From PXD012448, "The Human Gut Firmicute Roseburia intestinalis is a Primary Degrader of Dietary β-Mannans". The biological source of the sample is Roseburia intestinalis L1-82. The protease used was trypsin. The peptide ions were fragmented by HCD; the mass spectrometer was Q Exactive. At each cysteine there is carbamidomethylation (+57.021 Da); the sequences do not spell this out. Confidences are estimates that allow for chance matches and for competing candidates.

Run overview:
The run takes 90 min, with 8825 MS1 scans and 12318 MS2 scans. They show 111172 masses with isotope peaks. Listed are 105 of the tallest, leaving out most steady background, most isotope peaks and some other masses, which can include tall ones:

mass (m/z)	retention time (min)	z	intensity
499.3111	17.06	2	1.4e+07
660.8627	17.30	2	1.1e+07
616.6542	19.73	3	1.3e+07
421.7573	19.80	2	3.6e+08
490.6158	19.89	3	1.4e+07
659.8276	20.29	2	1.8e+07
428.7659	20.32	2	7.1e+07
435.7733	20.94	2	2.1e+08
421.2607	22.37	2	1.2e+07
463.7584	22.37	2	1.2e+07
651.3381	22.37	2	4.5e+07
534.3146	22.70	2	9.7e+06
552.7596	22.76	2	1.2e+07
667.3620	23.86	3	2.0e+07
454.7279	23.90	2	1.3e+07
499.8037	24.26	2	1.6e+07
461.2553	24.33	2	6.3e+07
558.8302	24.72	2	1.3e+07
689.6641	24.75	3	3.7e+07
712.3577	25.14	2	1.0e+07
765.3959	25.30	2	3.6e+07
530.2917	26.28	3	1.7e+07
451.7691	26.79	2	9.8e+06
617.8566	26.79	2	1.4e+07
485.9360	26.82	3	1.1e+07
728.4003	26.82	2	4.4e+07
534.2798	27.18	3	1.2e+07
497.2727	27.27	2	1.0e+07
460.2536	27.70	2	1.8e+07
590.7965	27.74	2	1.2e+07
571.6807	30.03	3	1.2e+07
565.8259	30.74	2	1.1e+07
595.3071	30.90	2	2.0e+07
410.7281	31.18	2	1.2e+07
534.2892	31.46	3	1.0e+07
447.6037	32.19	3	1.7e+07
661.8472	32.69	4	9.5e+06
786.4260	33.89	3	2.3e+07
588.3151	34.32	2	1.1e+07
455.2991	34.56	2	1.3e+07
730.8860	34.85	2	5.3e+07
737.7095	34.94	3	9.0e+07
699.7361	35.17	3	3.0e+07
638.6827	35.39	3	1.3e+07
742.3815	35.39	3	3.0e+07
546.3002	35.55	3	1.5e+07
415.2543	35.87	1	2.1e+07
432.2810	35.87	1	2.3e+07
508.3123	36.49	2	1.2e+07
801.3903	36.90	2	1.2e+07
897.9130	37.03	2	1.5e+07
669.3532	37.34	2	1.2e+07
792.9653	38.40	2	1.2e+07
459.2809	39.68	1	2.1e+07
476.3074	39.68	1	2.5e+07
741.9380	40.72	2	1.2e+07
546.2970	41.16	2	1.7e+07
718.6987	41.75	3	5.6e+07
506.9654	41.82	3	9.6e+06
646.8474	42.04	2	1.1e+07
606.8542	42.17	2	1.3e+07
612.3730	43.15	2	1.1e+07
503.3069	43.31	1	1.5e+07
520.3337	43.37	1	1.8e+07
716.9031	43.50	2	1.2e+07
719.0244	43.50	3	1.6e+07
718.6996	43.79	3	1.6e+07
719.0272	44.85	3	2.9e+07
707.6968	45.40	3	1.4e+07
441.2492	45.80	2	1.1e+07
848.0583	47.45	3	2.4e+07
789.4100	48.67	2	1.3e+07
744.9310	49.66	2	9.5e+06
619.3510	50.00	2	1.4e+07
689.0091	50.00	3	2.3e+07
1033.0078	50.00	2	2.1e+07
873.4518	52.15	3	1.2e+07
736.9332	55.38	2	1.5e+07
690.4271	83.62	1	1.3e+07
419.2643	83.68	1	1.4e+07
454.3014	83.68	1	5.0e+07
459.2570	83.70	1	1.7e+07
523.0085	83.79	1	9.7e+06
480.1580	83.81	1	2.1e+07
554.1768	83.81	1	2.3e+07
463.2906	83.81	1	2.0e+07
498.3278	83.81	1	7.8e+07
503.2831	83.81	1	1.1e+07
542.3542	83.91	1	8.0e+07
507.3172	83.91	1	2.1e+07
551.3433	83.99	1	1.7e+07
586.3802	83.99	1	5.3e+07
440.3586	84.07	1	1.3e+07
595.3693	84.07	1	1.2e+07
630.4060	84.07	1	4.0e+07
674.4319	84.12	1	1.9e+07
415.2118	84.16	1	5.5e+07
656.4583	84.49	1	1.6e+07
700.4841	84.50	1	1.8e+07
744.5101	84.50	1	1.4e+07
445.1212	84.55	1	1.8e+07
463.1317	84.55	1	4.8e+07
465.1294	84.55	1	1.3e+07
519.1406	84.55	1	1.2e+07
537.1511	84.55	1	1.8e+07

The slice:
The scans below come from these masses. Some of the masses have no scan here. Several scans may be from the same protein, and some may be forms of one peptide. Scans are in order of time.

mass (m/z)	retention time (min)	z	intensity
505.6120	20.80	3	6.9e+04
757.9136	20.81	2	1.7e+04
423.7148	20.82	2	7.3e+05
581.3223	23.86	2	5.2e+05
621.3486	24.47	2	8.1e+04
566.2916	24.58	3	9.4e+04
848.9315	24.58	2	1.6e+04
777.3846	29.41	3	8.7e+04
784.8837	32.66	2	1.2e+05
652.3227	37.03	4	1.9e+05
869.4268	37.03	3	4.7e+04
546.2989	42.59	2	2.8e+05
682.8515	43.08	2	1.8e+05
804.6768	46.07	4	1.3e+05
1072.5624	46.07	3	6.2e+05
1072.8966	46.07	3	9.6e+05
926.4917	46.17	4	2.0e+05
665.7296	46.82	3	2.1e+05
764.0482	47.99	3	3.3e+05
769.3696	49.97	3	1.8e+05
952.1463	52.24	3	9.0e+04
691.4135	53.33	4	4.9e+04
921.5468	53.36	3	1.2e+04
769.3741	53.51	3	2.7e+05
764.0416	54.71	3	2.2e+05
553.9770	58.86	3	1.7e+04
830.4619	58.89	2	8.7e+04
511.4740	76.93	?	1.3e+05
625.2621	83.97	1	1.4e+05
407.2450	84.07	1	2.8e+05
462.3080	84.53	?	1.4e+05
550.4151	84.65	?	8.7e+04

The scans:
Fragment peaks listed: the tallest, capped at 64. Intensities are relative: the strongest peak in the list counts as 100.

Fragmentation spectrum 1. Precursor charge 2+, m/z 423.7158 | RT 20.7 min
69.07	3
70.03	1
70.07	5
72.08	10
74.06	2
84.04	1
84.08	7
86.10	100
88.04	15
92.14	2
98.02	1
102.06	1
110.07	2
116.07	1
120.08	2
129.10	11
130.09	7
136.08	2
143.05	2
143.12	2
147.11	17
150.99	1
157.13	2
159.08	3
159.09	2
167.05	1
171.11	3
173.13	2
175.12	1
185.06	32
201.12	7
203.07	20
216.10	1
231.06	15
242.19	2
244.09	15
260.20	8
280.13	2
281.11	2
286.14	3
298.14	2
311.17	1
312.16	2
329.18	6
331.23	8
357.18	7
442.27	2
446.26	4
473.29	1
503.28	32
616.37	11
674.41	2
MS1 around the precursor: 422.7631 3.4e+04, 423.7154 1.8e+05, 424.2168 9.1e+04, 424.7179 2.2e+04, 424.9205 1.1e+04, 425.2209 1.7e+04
Labelled peaks: [(147.11, "y1"), (260.20, "y2"), (331.23, "y3"), (446.26, "y4"), (503.28, "y5"), (616.37, "y6"), (231.06, "b2"), (129.10, "y1-18"), (130.09, "y1-17"), (242.19, "y2-18"), (88.04, "a1"), (203.07, "a2"), (143.12, "int IG-28"), (171.11, "int IG"), (244.09, "int GDA"), (286.14, "int DIG"), (357.18, "int IGDA"), (84.08, "imm. K-17"), (86.10, "imm. L/I")]
Sequences that fit:
* DDIGDALK [very strong, 99%]
Protein: Elongation factor P (efp, C7GF78)

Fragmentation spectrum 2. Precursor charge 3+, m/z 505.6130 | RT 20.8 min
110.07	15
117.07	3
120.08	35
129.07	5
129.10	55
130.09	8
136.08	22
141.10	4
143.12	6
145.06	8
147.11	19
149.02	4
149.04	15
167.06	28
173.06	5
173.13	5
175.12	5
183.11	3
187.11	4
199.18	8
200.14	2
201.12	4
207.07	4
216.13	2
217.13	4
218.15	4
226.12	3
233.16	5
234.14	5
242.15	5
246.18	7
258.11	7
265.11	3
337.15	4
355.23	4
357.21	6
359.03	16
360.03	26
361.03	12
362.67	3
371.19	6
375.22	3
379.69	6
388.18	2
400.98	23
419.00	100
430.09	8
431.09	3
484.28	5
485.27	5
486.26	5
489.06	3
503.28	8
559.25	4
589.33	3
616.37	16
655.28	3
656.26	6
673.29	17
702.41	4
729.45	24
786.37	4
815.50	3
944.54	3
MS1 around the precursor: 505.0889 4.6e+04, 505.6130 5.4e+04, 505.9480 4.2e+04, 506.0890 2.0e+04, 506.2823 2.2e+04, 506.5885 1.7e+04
Labelled peaks: [(147.11, "y1"), (246.18, "y2"), (375.22, "y3"), (503.28, "y4"), (616.37, "y5"), (729.45, "y6"), (145.06, "b2"), (388.18, "b4"), (559.25, "b6"), (673.29, "b7"), (337.15, "b7^2"), (786.37, "b8"), (129.10, "y1-18"), (130.09, "y1-17"), (357.21, "y3-18"), (485.27, "y4-18"), (486.26, "y4-17"), (655.28, "b7-18"), (656.26, "b7-17"), (117.07, "a2"), (355.23, "int LIQ"), (371.19, "int IQE"), (484.28, "int LIQE")]
Sequences that fit:
* GSKN[Deamidated]GNNILIQEVK [strong, 95%]
Protein: EDD domain protein, DegV family (ROSINTL182_06269, C7G8P3)

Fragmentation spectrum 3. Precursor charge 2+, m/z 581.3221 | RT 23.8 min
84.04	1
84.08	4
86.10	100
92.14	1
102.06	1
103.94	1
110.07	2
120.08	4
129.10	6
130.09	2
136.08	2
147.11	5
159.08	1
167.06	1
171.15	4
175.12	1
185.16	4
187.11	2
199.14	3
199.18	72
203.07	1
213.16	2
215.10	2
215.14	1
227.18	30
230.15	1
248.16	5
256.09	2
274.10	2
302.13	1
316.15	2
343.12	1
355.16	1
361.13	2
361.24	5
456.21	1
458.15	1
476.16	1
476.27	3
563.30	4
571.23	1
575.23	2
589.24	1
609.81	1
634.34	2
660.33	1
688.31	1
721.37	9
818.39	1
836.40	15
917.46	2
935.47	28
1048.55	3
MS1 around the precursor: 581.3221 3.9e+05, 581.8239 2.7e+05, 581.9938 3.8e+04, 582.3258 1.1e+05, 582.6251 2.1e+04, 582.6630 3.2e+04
Labelled peaks: [(147.11, "y1"), (248.16, "y2"), (361.24, "y3"), (476.27, "y4"), (563.30, "y5"), (634.34, "y6"), (721.37, "y7"), (836.40, "y8"), (935.47, "y9"), (1048.55, "y10"), (227.18, "b2"), (129.10, "y1-18"), (130.09, "y1-17"), (230.15, "y2-18"), (818.39, "y8-18"), (917.46, "y9-18"), (199.18, "a2"), (159.08, "int SA"), (185.16, "int IV-28"), (187.11, "int VD-28"), (203.07, "int DS"), (213.16, "int IV"), (215.10, "int VD"), (215.14, "int LT"), (256.09, "int DSA-18"), (274.10, "int DSA"), (302.13, "int VDS"), (316.15, "int SDL"), (361.13, "int DSAS"), (84.08, "imm. K-17"), (86.10, "imm. L/I")]
Sequences that fit:
* IIVDSASDLTK [very strong, 99%]
Protein: EDD domain protein, DegV family (ROSINTL182_06269, C7G8P3)

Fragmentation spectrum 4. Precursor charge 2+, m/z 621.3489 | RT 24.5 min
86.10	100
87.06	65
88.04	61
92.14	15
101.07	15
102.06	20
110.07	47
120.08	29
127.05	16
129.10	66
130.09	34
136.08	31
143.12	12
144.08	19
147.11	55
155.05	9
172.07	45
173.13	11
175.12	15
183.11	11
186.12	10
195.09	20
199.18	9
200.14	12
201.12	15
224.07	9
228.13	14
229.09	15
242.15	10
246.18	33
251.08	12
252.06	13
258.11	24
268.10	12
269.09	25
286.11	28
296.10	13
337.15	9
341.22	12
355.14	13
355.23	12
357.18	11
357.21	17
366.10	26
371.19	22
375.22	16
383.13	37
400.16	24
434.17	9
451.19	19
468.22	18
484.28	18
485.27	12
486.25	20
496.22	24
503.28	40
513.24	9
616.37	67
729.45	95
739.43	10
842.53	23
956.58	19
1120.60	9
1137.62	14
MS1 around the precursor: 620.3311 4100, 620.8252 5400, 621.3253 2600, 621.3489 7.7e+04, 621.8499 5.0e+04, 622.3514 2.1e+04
Relative to scan 2, this peptide measures about 273.13 Da lighter. The peaks in common include scan 2's y1, y2, y3, y4, y5 and y6. Moved by the same mass: that scan's b6 to 286.11 (b3 here), b7 to 400.16 (b4 here), b8 to 513.24 (b5 here).
Labelled peaks: [(147.11, "y1"), (246.18, "y2"), (375.22, "y3"), (503.28, "y4"), (616.37, "y5"), (729.45, "y6"), (842.53, "y7"), (956.58, "y8"), (172.07, "b2"), (286.11, "b3"), (400.16, "b4"), (513.24, "b5"), (129.10, "y1-18"), (130.09, "y1-17"), (357.21, "y3-18"), (485.27, "y4-18"), (486.25, "y4-17"), (155.05, "b2-17"), (268.10, "b3-18"), (269.09, "b3-17"), (383.13, "b4-17"), (496.22, "b5-17"), (87.06, "a1"), (144.08, "a2"), (200.14, "int NI-28"), (228.13, "int NI"), (229.09, "int NN"), (242.15, "int IQ"), (258.11, "int QE"), (341.22, "int NIL"), (355.23, "int LIQ"), (357.18, "int QEV"), (371.19, "int IQE"), (484.28, "int LIQE"), (86.10, "imm. L/I"), (101.07, "imm. Q"), (102.06, "imm. E")]
Sequences that fit:
* NGNNILIQEVK [very strong, 99%]
Protein: EDD domain protein, DegV family (ROSINTL182_06269, C7G8P3)

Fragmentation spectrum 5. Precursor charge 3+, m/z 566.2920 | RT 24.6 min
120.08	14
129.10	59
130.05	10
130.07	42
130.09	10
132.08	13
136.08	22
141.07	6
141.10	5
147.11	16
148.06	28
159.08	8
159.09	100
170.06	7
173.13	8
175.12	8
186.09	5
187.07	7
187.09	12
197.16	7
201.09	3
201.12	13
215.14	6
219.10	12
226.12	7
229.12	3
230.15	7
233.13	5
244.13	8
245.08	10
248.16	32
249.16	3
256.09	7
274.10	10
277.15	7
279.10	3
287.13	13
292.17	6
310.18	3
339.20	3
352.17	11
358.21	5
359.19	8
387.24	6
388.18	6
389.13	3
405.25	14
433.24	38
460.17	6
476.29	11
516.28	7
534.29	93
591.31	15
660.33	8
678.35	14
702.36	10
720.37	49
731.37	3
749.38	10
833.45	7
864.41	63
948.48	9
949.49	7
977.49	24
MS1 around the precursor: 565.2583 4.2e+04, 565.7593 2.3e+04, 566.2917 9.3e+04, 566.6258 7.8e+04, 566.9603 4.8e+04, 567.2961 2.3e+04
Labelled peaks: [(147.11, "y1"), (248.16, "y2"), (433.24, "y4"), (534.29, "y5"), (720.37, "y6"), (833.45, "y7"), (948.48, "y8"), (292.17, "b2"), (405.25, "b3"), (476.29, "b4"), (591.31, "b5"), (678.35, "b6"), (749.38, "b7"), (864.41, "b8"), (977.49, "b9"), (129.10, "y1-18"), (130.09, "y1-17"), (230.15, "y2-18"), (358.21, "y3-18"), (359.19, "y3-17"), (516.28, "y5-18"), (702.36, "y6-18"), (352.17, "y6-17^2"), (387.24, "b3-18"), (660.33, "b6-18"), (731.37, "b7-18"), (949.49, "a9"), (141.07, "int SA-18"), (159.08, "int SA"), (186.09, "int GQ"), (187.07, "int AD"), (201.12, "int DL-28"), (229.12, "int DL"), (249.16, "int YI-28"), (256.09, "int ADS-18"), (274.10, "int ADS"), (277.15, "int YI"), (287.13, "int TGQ"), (388.18, "int TGQT"), (389.13, "int DSAD"), (136.08, "imm. Y"), (159.09, "imm. W")]
Sequences that fit:
* KYIADSADLWTGQTK [very strong, 99%]
Protein: EDD domain protein, DegV family (ROSINTL182_06269, C7G8P3)

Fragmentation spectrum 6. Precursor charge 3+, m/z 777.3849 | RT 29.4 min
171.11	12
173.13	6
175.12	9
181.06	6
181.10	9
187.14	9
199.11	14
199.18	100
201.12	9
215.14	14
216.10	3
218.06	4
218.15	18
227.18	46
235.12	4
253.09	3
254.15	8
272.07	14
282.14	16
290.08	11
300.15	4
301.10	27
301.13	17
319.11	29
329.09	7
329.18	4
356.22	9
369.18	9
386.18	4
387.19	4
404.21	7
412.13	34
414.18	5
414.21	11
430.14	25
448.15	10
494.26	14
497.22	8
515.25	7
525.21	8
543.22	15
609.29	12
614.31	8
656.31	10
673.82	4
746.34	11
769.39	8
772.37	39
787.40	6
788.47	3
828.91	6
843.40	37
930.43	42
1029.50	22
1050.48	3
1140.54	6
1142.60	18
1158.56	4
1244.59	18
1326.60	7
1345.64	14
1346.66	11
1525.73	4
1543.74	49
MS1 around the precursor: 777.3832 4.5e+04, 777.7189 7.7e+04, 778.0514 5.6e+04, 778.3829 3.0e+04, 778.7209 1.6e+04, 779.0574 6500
Labelled peaks: [(218.15, "y2"), (494.26, "y4"), (609.29, "y5"), (746.34, "y6"), (843.40, "y7"), (930.43, "y8"), (1029.50, "y9"), (515.25, "y9^2"), (1244.59, "y11"), (1345.64, "y12"), (1543.74, "y14"), (772.37, "y14^2"), (828.91, "y15^2"), (227.18, "b2"), (356.22, "b3"), (787.40, "b7"), (201.12, "y2-17"), (329.18, "y3-18"), (1140.54, "y10-17"), (1525.73, "y14-18"), (656.31, "b6-18"), (769.39, "b7-18"), (199.18, "a2"), (171.11, "int PT-28"), (181.10, "int PT-18"), (187.14, "int TI-28"), (199.11, "int PT"), (215.14, "int TI"), (216.10, "int SQ"), (218.06, "int CG"), (235.12, "int PH"), (253.09, "int HD"), (272.07, "int EC-18"), (282.14, "int PTT-18"), (290.08, "int EC"), (300.15, "int PTT"), (301.10, "int CGT-18"), (319.11, "int CGT"), (387.19, "int PTTS"), (448.15, "int ECGT"), (497.22, "int PHDF"), (614.31, "int PTTSQV")]
Sequences that fit:
* LIECGTIPTTSQVSPHDFEAK [very strong, 99%]
Protein: EDD domain protein, DegV family (ROSINTL182_06269, C7G8P3)

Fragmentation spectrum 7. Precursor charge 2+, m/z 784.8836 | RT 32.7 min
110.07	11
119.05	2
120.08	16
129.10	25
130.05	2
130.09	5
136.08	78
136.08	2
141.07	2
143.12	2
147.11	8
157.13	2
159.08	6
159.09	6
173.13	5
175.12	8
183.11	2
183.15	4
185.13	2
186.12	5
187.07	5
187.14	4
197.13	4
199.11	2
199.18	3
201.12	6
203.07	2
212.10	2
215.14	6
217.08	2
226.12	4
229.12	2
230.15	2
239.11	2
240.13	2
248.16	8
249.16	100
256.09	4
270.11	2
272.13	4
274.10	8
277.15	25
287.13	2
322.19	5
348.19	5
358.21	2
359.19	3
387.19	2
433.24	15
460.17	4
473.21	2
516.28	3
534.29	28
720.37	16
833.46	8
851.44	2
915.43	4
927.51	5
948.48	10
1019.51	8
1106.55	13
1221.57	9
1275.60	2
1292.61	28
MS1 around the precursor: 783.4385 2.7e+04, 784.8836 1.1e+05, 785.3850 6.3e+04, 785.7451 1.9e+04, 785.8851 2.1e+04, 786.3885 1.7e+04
Compared with scan 5, the neutral mass is about 128.10 Da lighter. Recurring here: that scan's y1, y2, y4, y5, y6, y7 and y8. Shifted by that mass: scan 5's b3 to 277.15 (b2 here), b4 to 348.19 (b3 here).
Labelled peaks: [(147.11, "y1"), (248.16, "y2"), (433.24, "y4"), (534.29, "y5"), (720.37, "y6"), (833.46, "y7"), (948.48, "y8"), (1019.51, "y9"), (1106.55, "y10"), (1221.57, "y11"), (1292.61, "y12"), (277.15, "b2"), (348.19, "b3"), (129.10, "y1-18"), (130.09, "y1-17"), (230.15, "y2-18"), (358.21, "y3-18"), (359.19, "y3-17"), (516.28, "y5-18"), (249.16, "a2"), (141.07, "int SA-18"), (157.13, "int IA-28"), (159.08, "int SA"), (185.13, "int IA"), (187.07, "int AD"), (201.12, "int DL-28"), (203.07, "int DS"), (229.12, "int DL"), (256.09, "int ADS-18"), (274.10, "int ADS"), (287.13, "int TGQ"), (387.19, "int IADS"), (473.21, "int WTGQ"), (136.08, "imm. Y"), (159.09, "imm. W")]
Sequences that fit:
* YIADSADLWTGQTK [very strong, 99%]
Protein: EDD domain protein, DegV family (ROSINTL182_06269, C7G8P3)

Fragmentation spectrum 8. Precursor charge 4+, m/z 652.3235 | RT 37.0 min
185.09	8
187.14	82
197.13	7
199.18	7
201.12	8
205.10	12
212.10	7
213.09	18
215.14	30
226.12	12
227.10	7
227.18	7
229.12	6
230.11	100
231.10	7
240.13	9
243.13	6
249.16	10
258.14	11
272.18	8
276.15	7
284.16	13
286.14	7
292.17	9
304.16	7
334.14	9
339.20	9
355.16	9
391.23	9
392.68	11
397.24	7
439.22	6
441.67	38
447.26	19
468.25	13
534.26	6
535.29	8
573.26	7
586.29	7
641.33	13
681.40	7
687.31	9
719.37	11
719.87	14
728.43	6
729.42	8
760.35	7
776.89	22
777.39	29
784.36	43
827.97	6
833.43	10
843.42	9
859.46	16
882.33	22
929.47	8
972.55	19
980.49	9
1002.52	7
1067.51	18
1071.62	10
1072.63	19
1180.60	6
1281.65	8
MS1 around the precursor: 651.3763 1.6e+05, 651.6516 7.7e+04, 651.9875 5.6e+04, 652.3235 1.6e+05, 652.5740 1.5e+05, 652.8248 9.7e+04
Labelled peaks: [(276.15, "y2"), (439.22, "y3"), (586.29, "y4"), (843.42, "y6"), (980.49, "y7"), (1067.51, "y8"), (534.26, "y8^2"), (1180.60, "y9"), (1281.65, "y10"), (641.33, "y10^2"), (719.37, "y12^2"), (776.89, "y13^2"), (833.43, "y14^2"), (215.14, "b2"), (258.14, "y2-18"), (197.13, "b2-18"), (760.35, "b7-18"), (187.14, "a2"), (286.14, "int LDG"), (334.14, "int FGE"), (719.87, "y12^2 13C"), (777.39, "y13^2 13C")]
Sequences that fit:
* TIFGETEYLDGVTISHKEFYEK [very strong, 99%]
Protein: EDD domain protein, DegV family (ROSINTL182_06269, C7G8P3)

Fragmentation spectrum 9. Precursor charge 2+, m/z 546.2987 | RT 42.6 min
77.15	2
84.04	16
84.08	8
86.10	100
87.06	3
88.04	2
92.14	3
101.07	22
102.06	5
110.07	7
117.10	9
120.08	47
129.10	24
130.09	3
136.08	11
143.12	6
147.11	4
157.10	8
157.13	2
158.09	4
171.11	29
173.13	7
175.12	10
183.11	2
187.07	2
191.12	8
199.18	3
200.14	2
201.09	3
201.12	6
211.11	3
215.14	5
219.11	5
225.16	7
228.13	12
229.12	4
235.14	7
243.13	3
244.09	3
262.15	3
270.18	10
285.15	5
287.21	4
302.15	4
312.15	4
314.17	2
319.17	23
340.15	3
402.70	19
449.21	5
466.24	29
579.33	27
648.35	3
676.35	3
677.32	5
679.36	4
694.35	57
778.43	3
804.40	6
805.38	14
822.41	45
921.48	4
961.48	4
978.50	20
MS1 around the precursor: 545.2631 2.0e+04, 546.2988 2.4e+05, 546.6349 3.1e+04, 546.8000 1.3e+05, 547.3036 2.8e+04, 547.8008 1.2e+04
Labelled peaks: [(175.12, "y1"), (466.24, "y4"), (921.48, "y8"), (171.11, "b2"), (158.09, "y1-17"), (449.21, "y4-17"), (961.48, "y9-17"), (143.12, "a2"), (228.13, "int GAV"), (84.04, "imm. E-18"), (86.10, "imm. L/I"), (102.06, "imm. E"), (136.08, "imm. Y")]
Sequences that fit:
* IGAVREAGYR [weak, 40%]
* anything else [weak, 60%]
Protein: Resolvase (DW927_15105, A0A3R6DVY3), if the peptide is right

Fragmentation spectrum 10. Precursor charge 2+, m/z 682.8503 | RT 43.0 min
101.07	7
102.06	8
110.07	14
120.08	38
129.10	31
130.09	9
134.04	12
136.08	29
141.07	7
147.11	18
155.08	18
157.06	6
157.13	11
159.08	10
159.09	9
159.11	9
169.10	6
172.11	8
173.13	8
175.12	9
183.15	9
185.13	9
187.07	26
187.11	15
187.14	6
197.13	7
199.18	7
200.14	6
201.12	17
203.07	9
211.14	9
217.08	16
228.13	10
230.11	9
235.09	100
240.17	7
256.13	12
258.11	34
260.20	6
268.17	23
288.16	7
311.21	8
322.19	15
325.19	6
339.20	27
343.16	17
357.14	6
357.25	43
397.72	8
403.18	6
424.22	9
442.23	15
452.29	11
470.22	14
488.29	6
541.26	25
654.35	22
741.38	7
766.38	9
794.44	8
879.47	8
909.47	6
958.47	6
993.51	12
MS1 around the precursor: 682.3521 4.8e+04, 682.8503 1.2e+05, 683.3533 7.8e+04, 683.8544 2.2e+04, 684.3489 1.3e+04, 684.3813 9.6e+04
Labelled peaks: [(147.11, "y1"), (260.20, "y2"), (357.25, "y3"), (488.29, "y4"), (766.38, "y6"), (879.47, "y7"), (993.51, "y8"), (187.07, "b2"), (258.11, "b3"), (129.10, "y1-18"), (130.09, "y1-17"), (159.08, "a2"), (230.11, "a3"), (343.16, "int NLD"), (136.08, "imm. Y")]
Sequences that fit:
* ADALNLDYMPLK selected as M+1 [very strong, 99%]
Protein: EDD domain protein, DegV family (ROSINTL182_06269, C7G8P3)

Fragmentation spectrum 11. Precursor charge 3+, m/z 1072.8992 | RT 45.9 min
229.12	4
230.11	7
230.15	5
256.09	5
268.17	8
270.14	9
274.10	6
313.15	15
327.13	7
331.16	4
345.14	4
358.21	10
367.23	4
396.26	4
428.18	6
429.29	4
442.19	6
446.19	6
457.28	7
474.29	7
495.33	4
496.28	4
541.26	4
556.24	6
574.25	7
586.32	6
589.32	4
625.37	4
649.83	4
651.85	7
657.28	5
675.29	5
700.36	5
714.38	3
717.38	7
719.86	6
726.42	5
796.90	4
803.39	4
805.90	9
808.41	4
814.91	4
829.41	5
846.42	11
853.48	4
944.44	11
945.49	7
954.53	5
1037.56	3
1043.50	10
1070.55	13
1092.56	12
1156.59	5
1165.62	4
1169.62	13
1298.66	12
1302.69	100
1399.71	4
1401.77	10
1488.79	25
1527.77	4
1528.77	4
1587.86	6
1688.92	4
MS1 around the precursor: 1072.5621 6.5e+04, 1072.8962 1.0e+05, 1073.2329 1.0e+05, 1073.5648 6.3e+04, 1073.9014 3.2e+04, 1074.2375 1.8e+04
Labelled peaks: [(474.29, "y4"), (589.32, "y5"), (717.38, "y6"), (846.42, "y7"), (945.49, "y8"), (1092.56, "y9"), (1302.69, "y11"), (651.85, "y11^2"), (1401.77, "y12"), (1488.79, "y13"), (1587.86, "y14"), (1688.92, "y15"), (274.10, "b3"), (345.14, "b4"), (446.19, "b5"), (574.25, "b7"), (675.29, "b8"), (803.39, "b9"), (1070.55, "b12"), (1169.62, "b13"), (1298.66, "b14"), (649.83, "b14^2"), (1399.71, "b15"), (700.36, "b15^2"), (1527.77, "b17"), (814.91, "b18^2"), (256.09, "b3-18"), (327.13, "b4-18"), (428.18, "b5-18"), (556.24, "b7-18"), (657.28, "b8-18"), (719.86, "b16-18^2"), (805.90, "b18-18^2"), (229.12, "int VE"), (230.11, "int ATG"), (230.15, "int TK"), (268.17, "int PAV"), (331.16, "int TATG"), (358.21, "int PLF"), (367.23, "int PAVV"), (396.26, "int KPAV"), (457.28, "int VPLF"), (496.28, "int PAVVE"), (586.32, "int PLFVE"), (714.38, "int PLFVEQ"), (1528.77, "b17 13C")]
Sequences that fit:
* GDTATGATKPAVVETGATVSVPLFVEQDDVIK selected as M+1 [very strong, 99%]
Protein: Elongation factor P (efp, C7GF78)

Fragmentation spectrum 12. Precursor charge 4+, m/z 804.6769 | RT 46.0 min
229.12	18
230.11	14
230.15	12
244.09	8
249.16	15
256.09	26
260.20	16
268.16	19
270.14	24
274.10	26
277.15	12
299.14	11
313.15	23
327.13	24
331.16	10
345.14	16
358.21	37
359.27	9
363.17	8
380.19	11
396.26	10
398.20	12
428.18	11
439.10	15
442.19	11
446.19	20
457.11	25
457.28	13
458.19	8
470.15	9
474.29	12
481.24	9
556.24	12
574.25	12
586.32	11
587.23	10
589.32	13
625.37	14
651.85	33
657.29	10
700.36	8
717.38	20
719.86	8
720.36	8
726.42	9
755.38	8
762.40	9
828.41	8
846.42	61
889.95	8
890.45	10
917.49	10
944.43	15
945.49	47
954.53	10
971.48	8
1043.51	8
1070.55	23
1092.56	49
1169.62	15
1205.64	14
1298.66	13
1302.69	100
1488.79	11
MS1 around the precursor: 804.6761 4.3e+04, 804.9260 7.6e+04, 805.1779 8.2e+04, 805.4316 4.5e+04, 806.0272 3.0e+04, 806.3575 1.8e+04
Labelled peaks: [(260.20, "y2"), (359.27, "y3"), (474.29, "y4"), (589.32, "y5"), (717.38, "y6"), (846.42, "y7"), (945.49, "y8"), (1092.56, "y9"), (1205.64, "y10"), (1302.69, "y11"), (651.85, "y11^2"), (1488.79, "y13"), (274.10, "b3"), (345.14, "b4"), (446.19, "b5"), (574.25, "b7"), (971.48, "b11"), (1070.55, "b12"), (1169.62, "b13"), (1298.66, "b14"), (700.36, "b15^2"), (828.41, "y7-18"), (256.09, "b3-18"), (327.13, "b4-18"), (428.18, "b5-18"), (556.24, "b7-18"), (657.29, "b8-18"), (719.86, "b16-18^2"), (755.38, "b17-18^2"), (229.12, "int VE"), (230.11, "int ATG"), (230.15, "int TK"), (244.09, "int QD"), (268.16, "int PAV"), (331.16, "int TATG"), (358.21, "int PLF"), (396.26, "int KPAV"), (457.28, "int VPLF"), (458.19, "int QDDV"), (586.32, "int PLFVE"), (720.36, "b16-18^2 13C")]
Sequences that fit:
* GDTATGATKPAVVETGATVSVPLFVEQDDVIK [very strong, 99%]
Protein: Elongation factor P (efp, C7GF78)

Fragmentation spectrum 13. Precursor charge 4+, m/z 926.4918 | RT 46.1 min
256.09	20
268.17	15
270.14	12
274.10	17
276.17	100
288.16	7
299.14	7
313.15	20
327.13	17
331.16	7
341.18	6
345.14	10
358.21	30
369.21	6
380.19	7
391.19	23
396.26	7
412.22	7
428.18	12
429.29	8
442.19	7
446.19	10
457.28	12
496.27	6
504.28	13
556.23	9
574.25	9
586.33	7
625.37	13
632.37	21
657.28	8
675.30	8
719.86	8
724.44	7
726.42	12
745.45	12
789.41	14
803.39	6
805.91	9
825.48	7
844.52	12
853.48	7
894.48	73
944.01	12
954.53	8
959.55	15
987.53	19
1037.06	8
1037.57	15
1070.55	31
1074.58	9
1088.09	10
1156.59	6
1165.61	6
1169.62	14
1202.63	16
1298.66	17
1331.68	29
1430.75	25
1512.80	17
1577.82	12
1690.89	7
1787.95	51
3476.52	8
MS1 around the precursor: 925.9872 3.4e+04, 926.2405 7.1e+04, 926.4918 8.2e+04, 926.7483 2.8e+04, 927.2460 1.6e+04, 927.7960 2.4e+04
Labelled peaks: [(276.17, "y2"), (391.19, "y3"), (504.28, "y4"), (632.37, "y5"), (745.45, "y6"), (844.52, "y7"), (959.55, "y8"), (1074.58, "y9"), (1202.63, "y10"), (1331.68, "y11"), (1430.75, "y12"), (1577.82, "y13"), (789.41, "y13^2"), (1690.89, "y14"), (1787.95, "y15"), (894.48, "y15^2"), (944.01, "y16^2"), (987.53, "y17^2"), (1037.06, "y18^2"), (274.10, "b3"), (345.14, "b4"), (446.19, "b5"), (574.25, "b7"), (675.30, "b8"), (803.39, "b9"), (1070.55, "b12"), (1169.62, "b13"), (1298.66, "b14"), (256.09, "b3-18"), (327.13, "b4-18"), (428.18, "b5-18"), (556.23, "b7-18"), (657.28, "b8-18"), (719.86, "b16-18^2"), (805.91, "b18-18^2"), (268.17, "int PAV"), (270.14, "int TVS-18"), (288.16, "int TVS"), (331.16, "int TATG"), (358.21, "int PLF"), (396.26, "int KPAV"), (457.28, "int VPLF"), (496.27, "int PAVVE"), (586.33, "int PLFVE"), (1037.57, "y18^2 13C")]
Sequences that fit:
* GDTATGATKPAVVETGATVSVPLFVEQDDVIKIDTR selected as M+2 [very strong, 99%]
Protein: Elongation factor P (efp, C7GF78)

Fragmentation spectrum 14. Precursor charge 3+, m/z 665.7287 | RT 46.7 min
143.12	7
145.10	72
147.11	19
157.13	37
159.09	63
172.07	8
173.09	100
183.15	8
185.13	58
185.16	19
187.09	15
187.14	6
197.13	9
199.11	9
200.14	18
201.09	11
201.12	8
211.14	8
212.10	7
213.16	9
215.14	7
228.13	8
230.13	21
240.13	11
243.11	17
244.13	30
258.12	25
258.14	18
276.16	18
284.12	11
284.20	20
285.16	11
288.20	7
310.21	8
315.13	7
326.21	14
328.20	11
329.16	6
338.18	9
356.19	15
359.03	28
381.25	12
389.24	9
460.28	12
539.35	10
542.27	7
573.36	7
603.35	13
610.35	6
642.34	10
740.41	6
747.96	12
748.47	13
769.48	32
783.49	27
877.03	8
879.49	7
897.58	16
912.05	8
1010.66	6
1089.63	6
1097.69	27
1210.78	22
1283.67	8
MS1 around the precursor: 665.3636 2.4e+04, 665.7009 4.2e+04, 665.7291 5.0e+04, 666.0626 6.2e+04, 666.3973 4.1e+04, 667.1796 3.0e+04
Labelled peaks: [(147.11, "y1"), (276.16, "y2"), (389.24, "y3"), (460.28, "y4"), (573.36, "y5"), (769.48, "y7"), (897.58, "y8"), (1010.66, "y9"), (1097.69, "y10"), (1210.78, "y11"), (747.96, "y14^2"), (783.49, "y15^2"), (912.05, "y17^2"), (173.09, "b2"), (244.13, "b3"), (258.14, "y2-18"), (145.10, "a2"), (157.13, "int IA-28"), (172.07, "int GN"), (185.13, "int IA"), (185.16, "int VI-28"), (197.13, "int PV"), (200.14, "int NI-28"), (201.12, "int LS"), (213.16, "int VI"), (228.13, "int NI"), (230.13, "int AW-28"), (243.11, "int AGN"), (258.12, "int AW"), (284.20, "int VIA"), (285.16, "int GNI"), (310.21, "int PVI"), (329.16, "int AAW"), (356.19, "int AGNI"), (381.25, "int PVIA"), (159.09, "imm. W"), (748.47, "y14^2 13C")]
Sequences that fit:
* TAAWAGNILSIKPVIAIEK [very strong, 99%]
Protein: EDD domain protein, DegV family (ROSINTL182_06269, C7G8P3)

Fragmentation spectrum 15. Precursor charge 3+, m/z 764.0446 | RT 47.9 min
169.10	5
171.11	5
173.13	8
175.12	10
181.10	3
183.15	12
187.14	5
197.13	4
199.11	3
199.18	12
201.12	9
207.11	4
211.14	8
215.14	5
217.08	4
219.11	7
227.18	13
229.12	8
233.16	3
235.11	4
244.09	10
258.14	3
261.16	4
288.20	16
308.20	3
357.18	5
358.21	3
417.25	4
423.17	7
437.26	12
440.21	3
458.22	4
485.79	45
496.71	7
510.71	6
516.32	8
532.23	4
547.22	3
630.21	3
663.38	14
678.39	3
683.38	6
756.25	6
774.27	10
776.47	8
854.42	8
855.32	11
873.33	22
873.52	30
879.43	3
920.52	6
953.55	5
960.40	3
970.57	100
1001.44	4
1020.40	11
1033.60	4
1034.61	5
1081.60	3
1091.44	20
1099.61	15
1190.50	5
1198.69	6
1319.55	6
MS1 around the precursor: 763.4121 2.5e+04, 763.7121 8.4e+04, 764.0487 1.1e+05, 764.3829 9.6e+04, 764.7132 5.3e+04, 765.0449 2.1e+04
Labelled peaks: [(175.12, "y1"), (288.20, "y2"), (417.25, "y3"), (516.32, "y4"), (663.38, "y5"), (776.47, "y6"), (873.52, "y7"), (437.26, "y7^2"), (970.57, "y8"), (485.79, "y8^2"), (1099.61, "y9"), (1198.69, "y10"), (630.21, "b5"), (774.27, "b7"), (873.33, "b8"), (1020.40, "b9"), (510.71, "b9^2"), (1091.44, "b10"), (1190.50, "b11"), (1319.55, "b12"), (953.55, "y8-17"), (1081.60, "y9-18"), (756.25, "b7-18"), (855.32, "b8-18"), (171.11, "int AV"), (183.15, "int PL-28"), (201.12, "int VE-28"), (211.14, "int PL"), (219.11, "int FA"), (229.12, "int VE"), (233.16, "int LF-28"), (261.16, "int LF"), (308.20, "int PPL"), (358.21, "int PLF"), (683.38, "int PPLFVE")]
Sequences that fit:
* MCSHNGSVFAVEPPLFVELR selected as M+1 [very strong, 99%]
Protein: Elongation factor P (efp, C7GF78)

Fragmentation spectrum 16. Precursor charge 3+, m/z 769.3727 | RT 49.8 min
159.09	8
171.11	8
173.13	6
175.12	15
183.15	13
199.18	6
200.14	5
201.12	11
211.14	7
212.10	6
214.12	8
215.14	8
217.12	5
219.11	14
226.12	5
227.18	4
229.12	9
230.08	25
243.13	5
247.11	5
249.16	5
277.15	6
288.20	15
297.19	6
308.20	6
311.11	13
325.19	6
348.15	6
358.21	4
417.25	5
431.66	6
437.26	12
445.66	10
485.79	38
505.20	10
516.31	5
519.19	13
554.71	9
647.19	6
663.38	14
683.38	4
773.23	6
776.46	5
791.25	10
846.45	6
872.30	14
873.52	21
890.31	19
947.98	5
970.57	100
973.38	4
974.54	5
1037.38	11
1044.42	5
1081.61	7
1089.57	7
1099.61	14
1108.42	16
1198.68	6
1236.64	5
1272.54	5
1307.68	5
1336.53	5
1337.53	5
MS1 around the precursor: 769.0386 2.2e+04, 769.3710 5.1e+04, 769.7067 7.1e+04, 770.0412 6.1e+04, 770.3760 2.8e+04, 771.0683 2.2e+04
Labelled peaks: [(175.12, "y1"), (288.20, "y2"), (417.25, "y3"), (516.31, "y4"), (663.38, "y5"), (776.46, "y6"), (873.52, "y7"), (437.26, "y7^2"), (970.57, "y8"), (485.79, "y8^2"), (1099.61, "y9"), (1198.68, "y10"), (647.19, "b5"), (791.25, "b7"), (890.31, "b8"), (445.66, "b8^2"), (1037.38, "b9"), (519.19, "b9^2"), (1108.42, "b10"), (554.71, "b10^2"), (1336.53, "b12"), (1081.61, "y9-18"), (947.98, "y17-17^2"), (773.23, "b7-18"), (872.30, "b8-18"), (973.38, "b9-64"), (1044.42, "b10-64"), (171.11, "int AV"), (183.15, "int PL-28"), (201.12, "int VE-28"), (211.14, "int PL"), (215.14, "int EL-28"), (219.11, "int FA"), (229.12, "int VE"), (243.13, "int EL"), (308.20, "int PPL"), (358.21, "int PLF"), (683.38, "int PPLFVE"), (1337.53, "b12 13C")]
Sequences that fit:
* M[Oxidation]CSHN[Deamidated]GSVFAVEPPLFVELR [strong, 95%]
Protein: Elongation factor P (efp, C7GF78)

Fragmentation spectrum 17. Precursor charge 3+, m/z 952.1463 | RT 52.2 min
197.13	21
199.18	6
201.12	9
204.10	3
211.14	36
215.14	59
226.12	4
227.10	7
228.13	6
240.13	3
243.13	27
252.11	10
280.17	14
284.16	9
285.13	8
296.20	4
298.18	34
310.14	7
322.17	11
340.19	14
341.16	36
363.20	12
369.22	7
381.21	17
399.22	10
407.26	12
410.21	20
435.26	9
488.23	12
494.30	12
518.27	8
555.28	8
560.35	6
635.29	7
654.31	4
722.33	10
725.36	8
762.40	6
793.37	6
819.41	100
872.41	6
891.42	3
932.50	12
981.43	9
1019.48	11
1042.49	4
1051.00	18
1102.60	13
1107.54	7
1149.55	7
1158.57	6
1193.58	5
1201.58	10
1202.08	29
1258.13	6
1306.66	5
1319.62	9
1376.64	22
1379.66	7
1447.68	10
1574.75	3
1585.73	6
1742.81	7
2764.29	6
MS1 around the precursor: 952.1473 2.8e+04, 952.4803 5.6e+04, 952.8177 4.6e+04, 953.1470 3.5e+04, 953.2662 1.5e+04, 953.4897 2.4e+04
Labelled peaks: [(204.10, "y2"), (341.16, "y3"), (488.23, "y4"), (635.29, "y5"), (722.33, "y6"), (981.43, "y8"), (1319.62, "y12"), (1376.64, "y13"), (1447.68, "y14"), (1742.81, "y17"), (1051.00, "y21^2"), (1107.54, "y22^2"), (1201.58, "y24^2"), (1258.13, "y25^2"), (1306.66, "y26^2"), (243.13, "b2"), (340.19, "b3"), (1042.49, "y21-17^2"), (1149.55, "y23-17^2"), (322.17, "b3-18"), (435.26, "b4-18"), (215.14, "a2"), (226.12, "int AGP"), (280.17, "int PIS-18"), (298.18, "int PIS"), (399.22, "int PIST"), (1202.08, "y24^2 13C")]
Sequences that fit:
* ELPISTIGSTIGTHAGPGAICVSFFHNA [very strong, 99%]
Protein: EDD domain protein, DegV family (ROSINTL182_06269, C7G8P3)

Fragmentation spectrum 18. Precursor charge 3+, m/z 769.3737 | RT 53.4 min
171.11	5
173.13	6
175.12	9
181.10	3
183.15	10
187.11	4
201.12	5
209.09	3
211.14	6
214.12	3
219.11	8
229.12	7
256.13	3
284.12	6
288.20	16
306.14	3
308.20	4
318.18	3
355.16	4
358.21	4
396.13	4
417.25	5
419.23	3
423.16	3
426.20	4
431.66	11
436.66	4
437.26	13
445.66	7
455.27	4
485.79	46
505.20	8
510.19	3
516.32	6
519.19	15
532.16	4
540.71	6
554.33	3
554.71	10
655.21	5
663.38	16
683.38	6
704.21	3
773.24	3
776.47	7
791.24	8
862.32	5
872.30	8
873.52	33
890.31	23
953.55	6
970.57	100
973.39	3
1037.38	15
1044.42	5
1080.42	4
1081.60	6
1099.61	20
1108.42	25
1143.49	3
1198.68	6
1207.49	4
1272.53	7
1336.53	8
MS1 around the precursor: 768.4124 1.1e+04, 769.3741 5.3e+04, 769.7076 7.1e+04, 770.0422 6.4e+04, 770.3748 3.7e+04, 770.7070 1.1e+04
The same precursor as scan 16, but 4 min later. Recurring here: that scan's y5, y6, y7, y7^2, y8, y8^2, y9 and y10.
Labelled peaks: [(175.12, "y1"), (288.20, "y2"), (417.25, "y3"), (516.32, "y4"), (663.38, "y5"), (776.47, "y6"), (873.52, "y7"), (437.26, "y7^2"), (970.57, "y8"), (485.79, "y8^2"), (1099.61, "y9"), (1198.68, "y10"), (532.16, "b4"), (704.21, "b6"), (791.24, "b7"), (396.13, "b7^2"), (890.31, "b8"), (445.66, "b8^2"), (1037.38, "b9"), (519.19, "b9^2"), (1108.42, "b10"), (554.71, "b10^2"), (1207.49, "b11"), (1336.53, "b12"), (953.55, "y8-17"), (1081.60, "y9-18"), (773.24, "b7-18"), (872.30, "b8-18"), (436.66, "b8-18^2"), (973.39, "b9-64"), (510.19, "b9-18^2"), (1044.42, "b10-64"), (1143.49, "b11-64"), (1272.53, "b12-64"), (862.32, "a8"), (1080.42, "a10"), (171.11, "int AV"), (183.15, "int PL-28"), (187.11, "int SV"), (201.12, "int VE-28"), (211.14, "int PL"), (219.11, "int FA"), (229.12, "int VE"), (308.20, "int PPL"), (318.18, "int VFA"), (358.21, "int PLF"), (455.27, "int PPLF"), (554.33, "int PPLFV"), (683.38, "int PPLFVE")]
Sequences that fit:
* M[Oxidation]CSHN[Deamidated]GSVFAVEPPLFVELR [strong, 95%]
Protein: Elongation factor P (efp, C7GF78)

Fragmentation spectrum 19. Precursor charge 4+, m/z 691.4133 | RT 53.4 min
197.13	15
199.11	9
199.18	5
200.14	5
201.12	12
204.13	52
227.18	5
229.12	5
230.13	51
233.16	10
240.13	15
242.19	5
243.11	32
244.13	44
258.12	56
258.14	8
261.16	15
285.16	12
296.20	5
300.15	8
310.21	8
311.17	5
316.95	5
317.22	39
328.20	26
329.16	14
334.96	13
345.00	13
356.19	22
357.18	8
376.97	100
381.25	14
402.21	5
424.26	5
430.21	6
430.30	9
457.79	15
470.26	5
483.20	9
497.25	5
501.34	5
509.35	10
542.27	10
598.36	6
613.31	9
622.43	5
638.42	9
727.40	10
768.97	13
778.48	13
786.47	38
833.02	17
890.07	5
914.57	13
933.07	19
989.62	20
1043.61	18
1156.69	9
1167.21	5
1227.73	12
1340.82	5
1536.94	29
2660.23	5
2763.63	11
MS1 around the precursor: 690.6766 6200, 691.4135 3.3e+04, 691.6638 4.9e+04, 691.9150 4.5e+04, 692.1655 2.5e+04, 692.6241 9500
Relative to scan 14, this peptide measures about 767.46 Da heavier. The peaks in common include scan 14's b3. Moved by the same mass: scan 14's y1 to 914.57 (y9 here), y2 to 1043.61 (y10 here), y3 to 1156.69 (y11 here), y4 to 1227.73 (y12 here), y5 to 1340.82 (y13 here).
Labelled peaks: [(204.13, "y2"), (317.22, "y3"), (430.30, "y4"), (501.34, "y5"), (786.47, "y8"), (914.57, "y9"), (457.79, "y9^2"), (1043.61, "y10"), (1156.69, "y11"), (1227.73, "y12"), (1340.82, "y13"), (1536.94, "y15"), (768.97, "y15^2"), (833.02, "y16^2"), (933.07, "y18^2"), (989.62, "y19^2"), (1167.21, "y23^2"), (778.48, "y23^3"), (244.13, "b3"), (430.21, "b4"), (402.21, "a4"), (243.11, "int AGN"), (285.16, "int GNI"), (300.15, "int EVA"), (310.21, "int PVI"), (329.16, "int AAW"), (356.19, "int AGNI"), (357.18, "int GEVA"), (381.25, "int PVIA")]
Sequences that fit:
* TAAWAGNILSIKPVIAIEKGEVAILGK [very strong, 99%]
Protein: EDD domain protein, DegV family (ROSINTL182_06269, C7G8P3)

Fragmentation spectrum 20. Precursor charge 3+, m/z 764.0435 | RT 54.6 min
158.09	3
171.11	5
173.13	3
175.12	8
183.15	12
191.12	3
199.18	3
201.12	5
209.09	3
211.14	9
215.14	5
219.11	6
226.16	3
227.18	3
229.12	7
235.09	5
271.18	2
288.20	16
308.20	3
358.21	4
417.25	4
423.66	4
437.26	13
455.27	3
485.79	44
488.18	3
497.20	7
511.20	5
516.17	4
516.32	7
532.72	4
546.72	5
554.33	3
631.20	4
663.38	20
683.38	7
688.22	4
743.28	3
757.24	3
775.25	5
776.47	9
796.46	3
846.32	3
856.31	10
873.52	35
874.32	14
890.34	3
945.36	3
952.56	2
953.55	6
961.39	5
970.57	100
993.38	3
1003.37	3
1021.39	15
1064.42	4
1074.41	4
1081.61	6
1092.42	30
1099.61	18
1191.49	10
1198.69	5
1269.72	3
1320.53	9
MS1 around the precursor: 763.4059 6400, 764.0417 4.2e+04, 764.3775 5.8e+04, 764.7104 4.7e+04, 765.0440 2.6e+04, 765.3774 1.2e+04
Relative to scan 16, the neutral mass is about 15.99 Da lighter. The peaks in common include scan 16's y5, y6, y7, y7^2, y8, y8^2, y9 and y10. Shifted by that mass, divided by the ion's charge: that scan's b5 to 631.20, b7 to 775.25, b8 to 874.32, b9 to 1021.39, b9^2 to 511.20.
Labelled peaks: [(175.12, "y1"), (288.20, "y2"), (417.25, "y3"), (516.32, "y4"), (663.38, "y5"), (776.47, "y6"), (873.52, "y7"), (437.26, "y7^2"), (970.57, "y8"), (485.79, "y8^2"), (1099.61, "y9"), (1198.69, "y10"), (1269.72, "y11"), (516.17, "b4"), (631.20, "b5"), (688.22, "b6"), (775.25, "b7"), (874.32, "b8"), (1021.39, "b9"), (511.20, "b9^2"), (1092.42, "b10"), (546.72, "b10^2"), (1191.49, "b11"), (1320.53, "b12"), (158.09, "y1-17"), (271.18, "y2-17"), (952.56, "y8-18"), (953.55, "y8-17"), (1081.61, "y9-18"), (757.24, "b7-18"), (856.31, "b8-18"), (1003.37, "b9-18"), (1074.41, "b10-18"), (488.18, "a4"), (846.32, "a8"), (1064.42, "a10"), (171.11, "int AV"), (183.15, "int PL-28"), (191.12, "int FA-28"), (201.12, "int VE-28"), (211.14, "int PL"), (219.11, "int FA"), (229.12, "int VE"), (308.20, "int PPL"), (358.21, "int PLF"), (455.27, "int PPLF"), (554.33, "int PPLFV"), (683.38, "int PPLFVE")]
Sequences that fit:
* MCSHN[Deamidated]GSVFAVEPPLFVELR [very strong, 98%]
Protein: Elongation factor P (efp, C7GF78)

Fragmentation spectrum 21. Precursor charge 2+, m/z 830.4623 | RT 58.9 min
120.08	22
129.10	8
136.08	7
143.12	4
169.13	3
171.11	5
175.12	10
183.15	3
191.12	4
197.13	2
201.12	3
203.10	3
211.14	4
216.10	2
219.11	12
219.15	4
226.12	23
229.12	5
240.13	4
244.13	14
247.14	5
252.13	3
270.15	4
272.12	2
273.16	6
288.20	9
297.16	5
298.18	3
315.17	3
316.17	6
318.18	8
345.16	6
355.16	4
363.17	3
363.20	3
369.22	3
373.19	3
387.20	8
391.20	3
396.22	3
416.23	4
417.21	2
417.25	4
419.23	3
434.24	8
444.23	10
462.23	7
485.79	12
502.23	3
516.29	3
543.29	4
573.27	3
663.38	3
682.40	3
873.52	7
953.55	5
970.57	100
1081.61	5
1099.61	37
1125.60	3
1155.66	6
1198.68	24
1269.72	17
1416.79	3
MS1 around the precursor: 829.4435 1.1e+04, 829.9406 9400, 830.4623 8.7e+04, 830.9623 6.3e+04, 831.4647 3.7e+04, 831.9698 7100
Relative to scan 20, this peptide measures about 630.20 Da lighter. Shared peaks include scan 20's y3, y5, y7, y8, y8^2, y9, y10 and y11. Moved by the same mass: scan 20's b9 to 391.20 (b4 here), b10 to 462.23 (b5 here).
Labelled peaks: [(175.12, "y1"), (288.20, "y2"), (417.25, "y3"), (663.38, "y5"), (873.52, "y7"), (970.57, "y8"), (485.79, "y8^2"), (1099.61, "y9"), (1198.68, "y10"), (1269.72, "y11"), (1416.79, "y12"), (244.13, "b3"), (391.20, "b4"), (462.23, "b5"), (953.55, "y8-17"), (1081.61, "y9-18"), (226.12, "b3-18"), (373.19, "b4-18"), (444.23, "b5-18"), (543.29, "b6-18"), (363.20, "a4"), (434.24, "a5"), (143.12, "int AV-28"), (171.11, "int AV"), (183.15, "int PL-28"), (191.12, "int FA-28"), (201.12, "int VE-28"), (211.14, "int PL"), (219.11, "int FA"), (219.15, "int VF-28"), (229.12, "int VE"), (247.14, "int VF"), (318.18, "int VFA"), (120.08, "imm. F")]
Sequences that fit:
* GSVFAVEPPLFVELR [very strong, 99%]
Protein: Elongation factor P (efp, C7GF78)

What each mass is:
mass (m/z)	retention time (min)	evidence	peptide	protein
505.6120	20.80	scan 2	GSKN[Deamidated]GNNILIQEVK	EDD domain protein, DegV family (C7G8P3)
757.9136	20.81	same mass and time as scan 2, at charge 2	GSKN[Deamidated]GNNILIQEVK	EDD domain protein, DegV family (C7G8P3)
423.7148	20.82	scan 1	DDIGDALK	efp
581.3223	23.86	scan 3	IIVDSASDLTK	EDD domain protein, DegV family (C7G8P3)
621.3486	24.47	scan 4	NGNNILIQEVK	EDD domain protein, DegV family (C7G8P3)
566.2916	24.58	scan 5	KYIADSADLWTGQTK	EDD domain protein, DegV family (C7G8P3)
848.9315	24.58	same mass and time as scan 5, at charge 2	KYIADSADLWTGQTK	EDD domain protein, DegV family (C7G8P3)
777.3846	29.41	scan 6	LIECGTIPTTSQVSPHDFEAK	EDD domain protein, DegV family (C7G8P3)
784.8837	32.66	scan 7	YIADSADLWTGQTK	EDD domain protein, DegV family (C7G8P3)
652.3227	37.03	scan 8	TIFGETEYLDGVTISHKEFYEK	EDD domain protein, DegV family (C7G8P3)
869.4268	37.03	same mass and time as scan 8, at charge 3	TIFGETEYLDGVTISHKEFYEK	EDD domain protein, DegV family (C7G8P3)
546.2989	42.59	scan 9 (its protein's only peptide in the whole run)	IGAVREAGYR (only a guess)	Resolvase (A0A3R6DVY3), if the peptide is right (rests on one peptide)
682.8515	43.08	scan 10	ADALNLDYMPLK selected as M+1	EDD domain protein, DegV family (C7G8P3)
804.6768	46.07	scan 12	GDTATGATKPAVVETGATVSVPLFVEQDDVIK	efp
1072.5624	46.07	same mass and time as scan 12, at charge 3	GDTATGATKPAVVETGATVSVPLFVEQDDVIK	efp
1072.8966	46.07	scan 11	GDTATGATKPAVVETGATVSVPLFVEQDDVIK selected as M+1	efp
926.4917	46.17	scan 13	GDTATGATKPAVVETGATVSVPLFVEQDDVIKIDTR selected as M+2	efp
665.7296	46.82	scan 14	TAAWAGNILSIKPVIAIEK	EDD domain protein, DegV family (C7G8P3)
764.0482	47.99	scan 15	MCSHNGSVFAVEPPLFVELR selected as M+1	efp
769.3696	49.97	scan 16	M[Oxidation]CSHN[Deamidated]GSVFAVEPPLFVELR	efp
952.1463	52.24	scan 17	ELPISTIGSTIGTHAGPGAICVSFFHNA	EDD domain protein, DegV family (C7G8P3)
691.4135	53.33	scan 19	TAAWAGNILSIKPVIAIEKGEVAILGK	EDD domain protein, DegV family (C7G8P3)
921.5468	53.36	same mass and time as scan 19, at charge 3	TAAWAGNILSIKPVIAIEKGEVAILGK	EDD domain protein, DegV family (C7G8P3)
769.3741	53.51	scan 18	M[Oxidation]CSHN[Deamidated]GSVFAVEPPLFVELR	efp
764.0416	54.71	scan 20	MCSHN[Deamidated]GSVFAVEPPLFVELR	efp
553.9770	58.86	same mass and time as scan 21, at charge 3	GSVFAVEPPLFVELR	efp
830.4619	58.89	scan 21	GSVFAVEPPLFVELR	efp
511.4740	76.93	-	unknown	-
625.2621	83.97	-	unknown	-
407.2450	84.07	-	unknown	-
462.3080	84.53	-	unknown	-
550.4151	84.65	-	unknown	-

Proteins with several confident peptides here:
- Scans 1, 11, 12, 13, 15, 16, 18, 20 and 21: 5 peptides of Elongation factor P (efp, C7GF78). These scans cover residues 96-103, 113-132 and 142-177 of its 185 residues.
- Scans 2, 3, 4, 5, 6, 7, 8, 10, 14, 17 and 19: 11 peptides of EDD domain protein, DegV family (ROSINTL182_06269, C7G8P3). These scans cover residues 17-27, 30-84, 186-212, 215-228 and 253-295 of its 295 residues.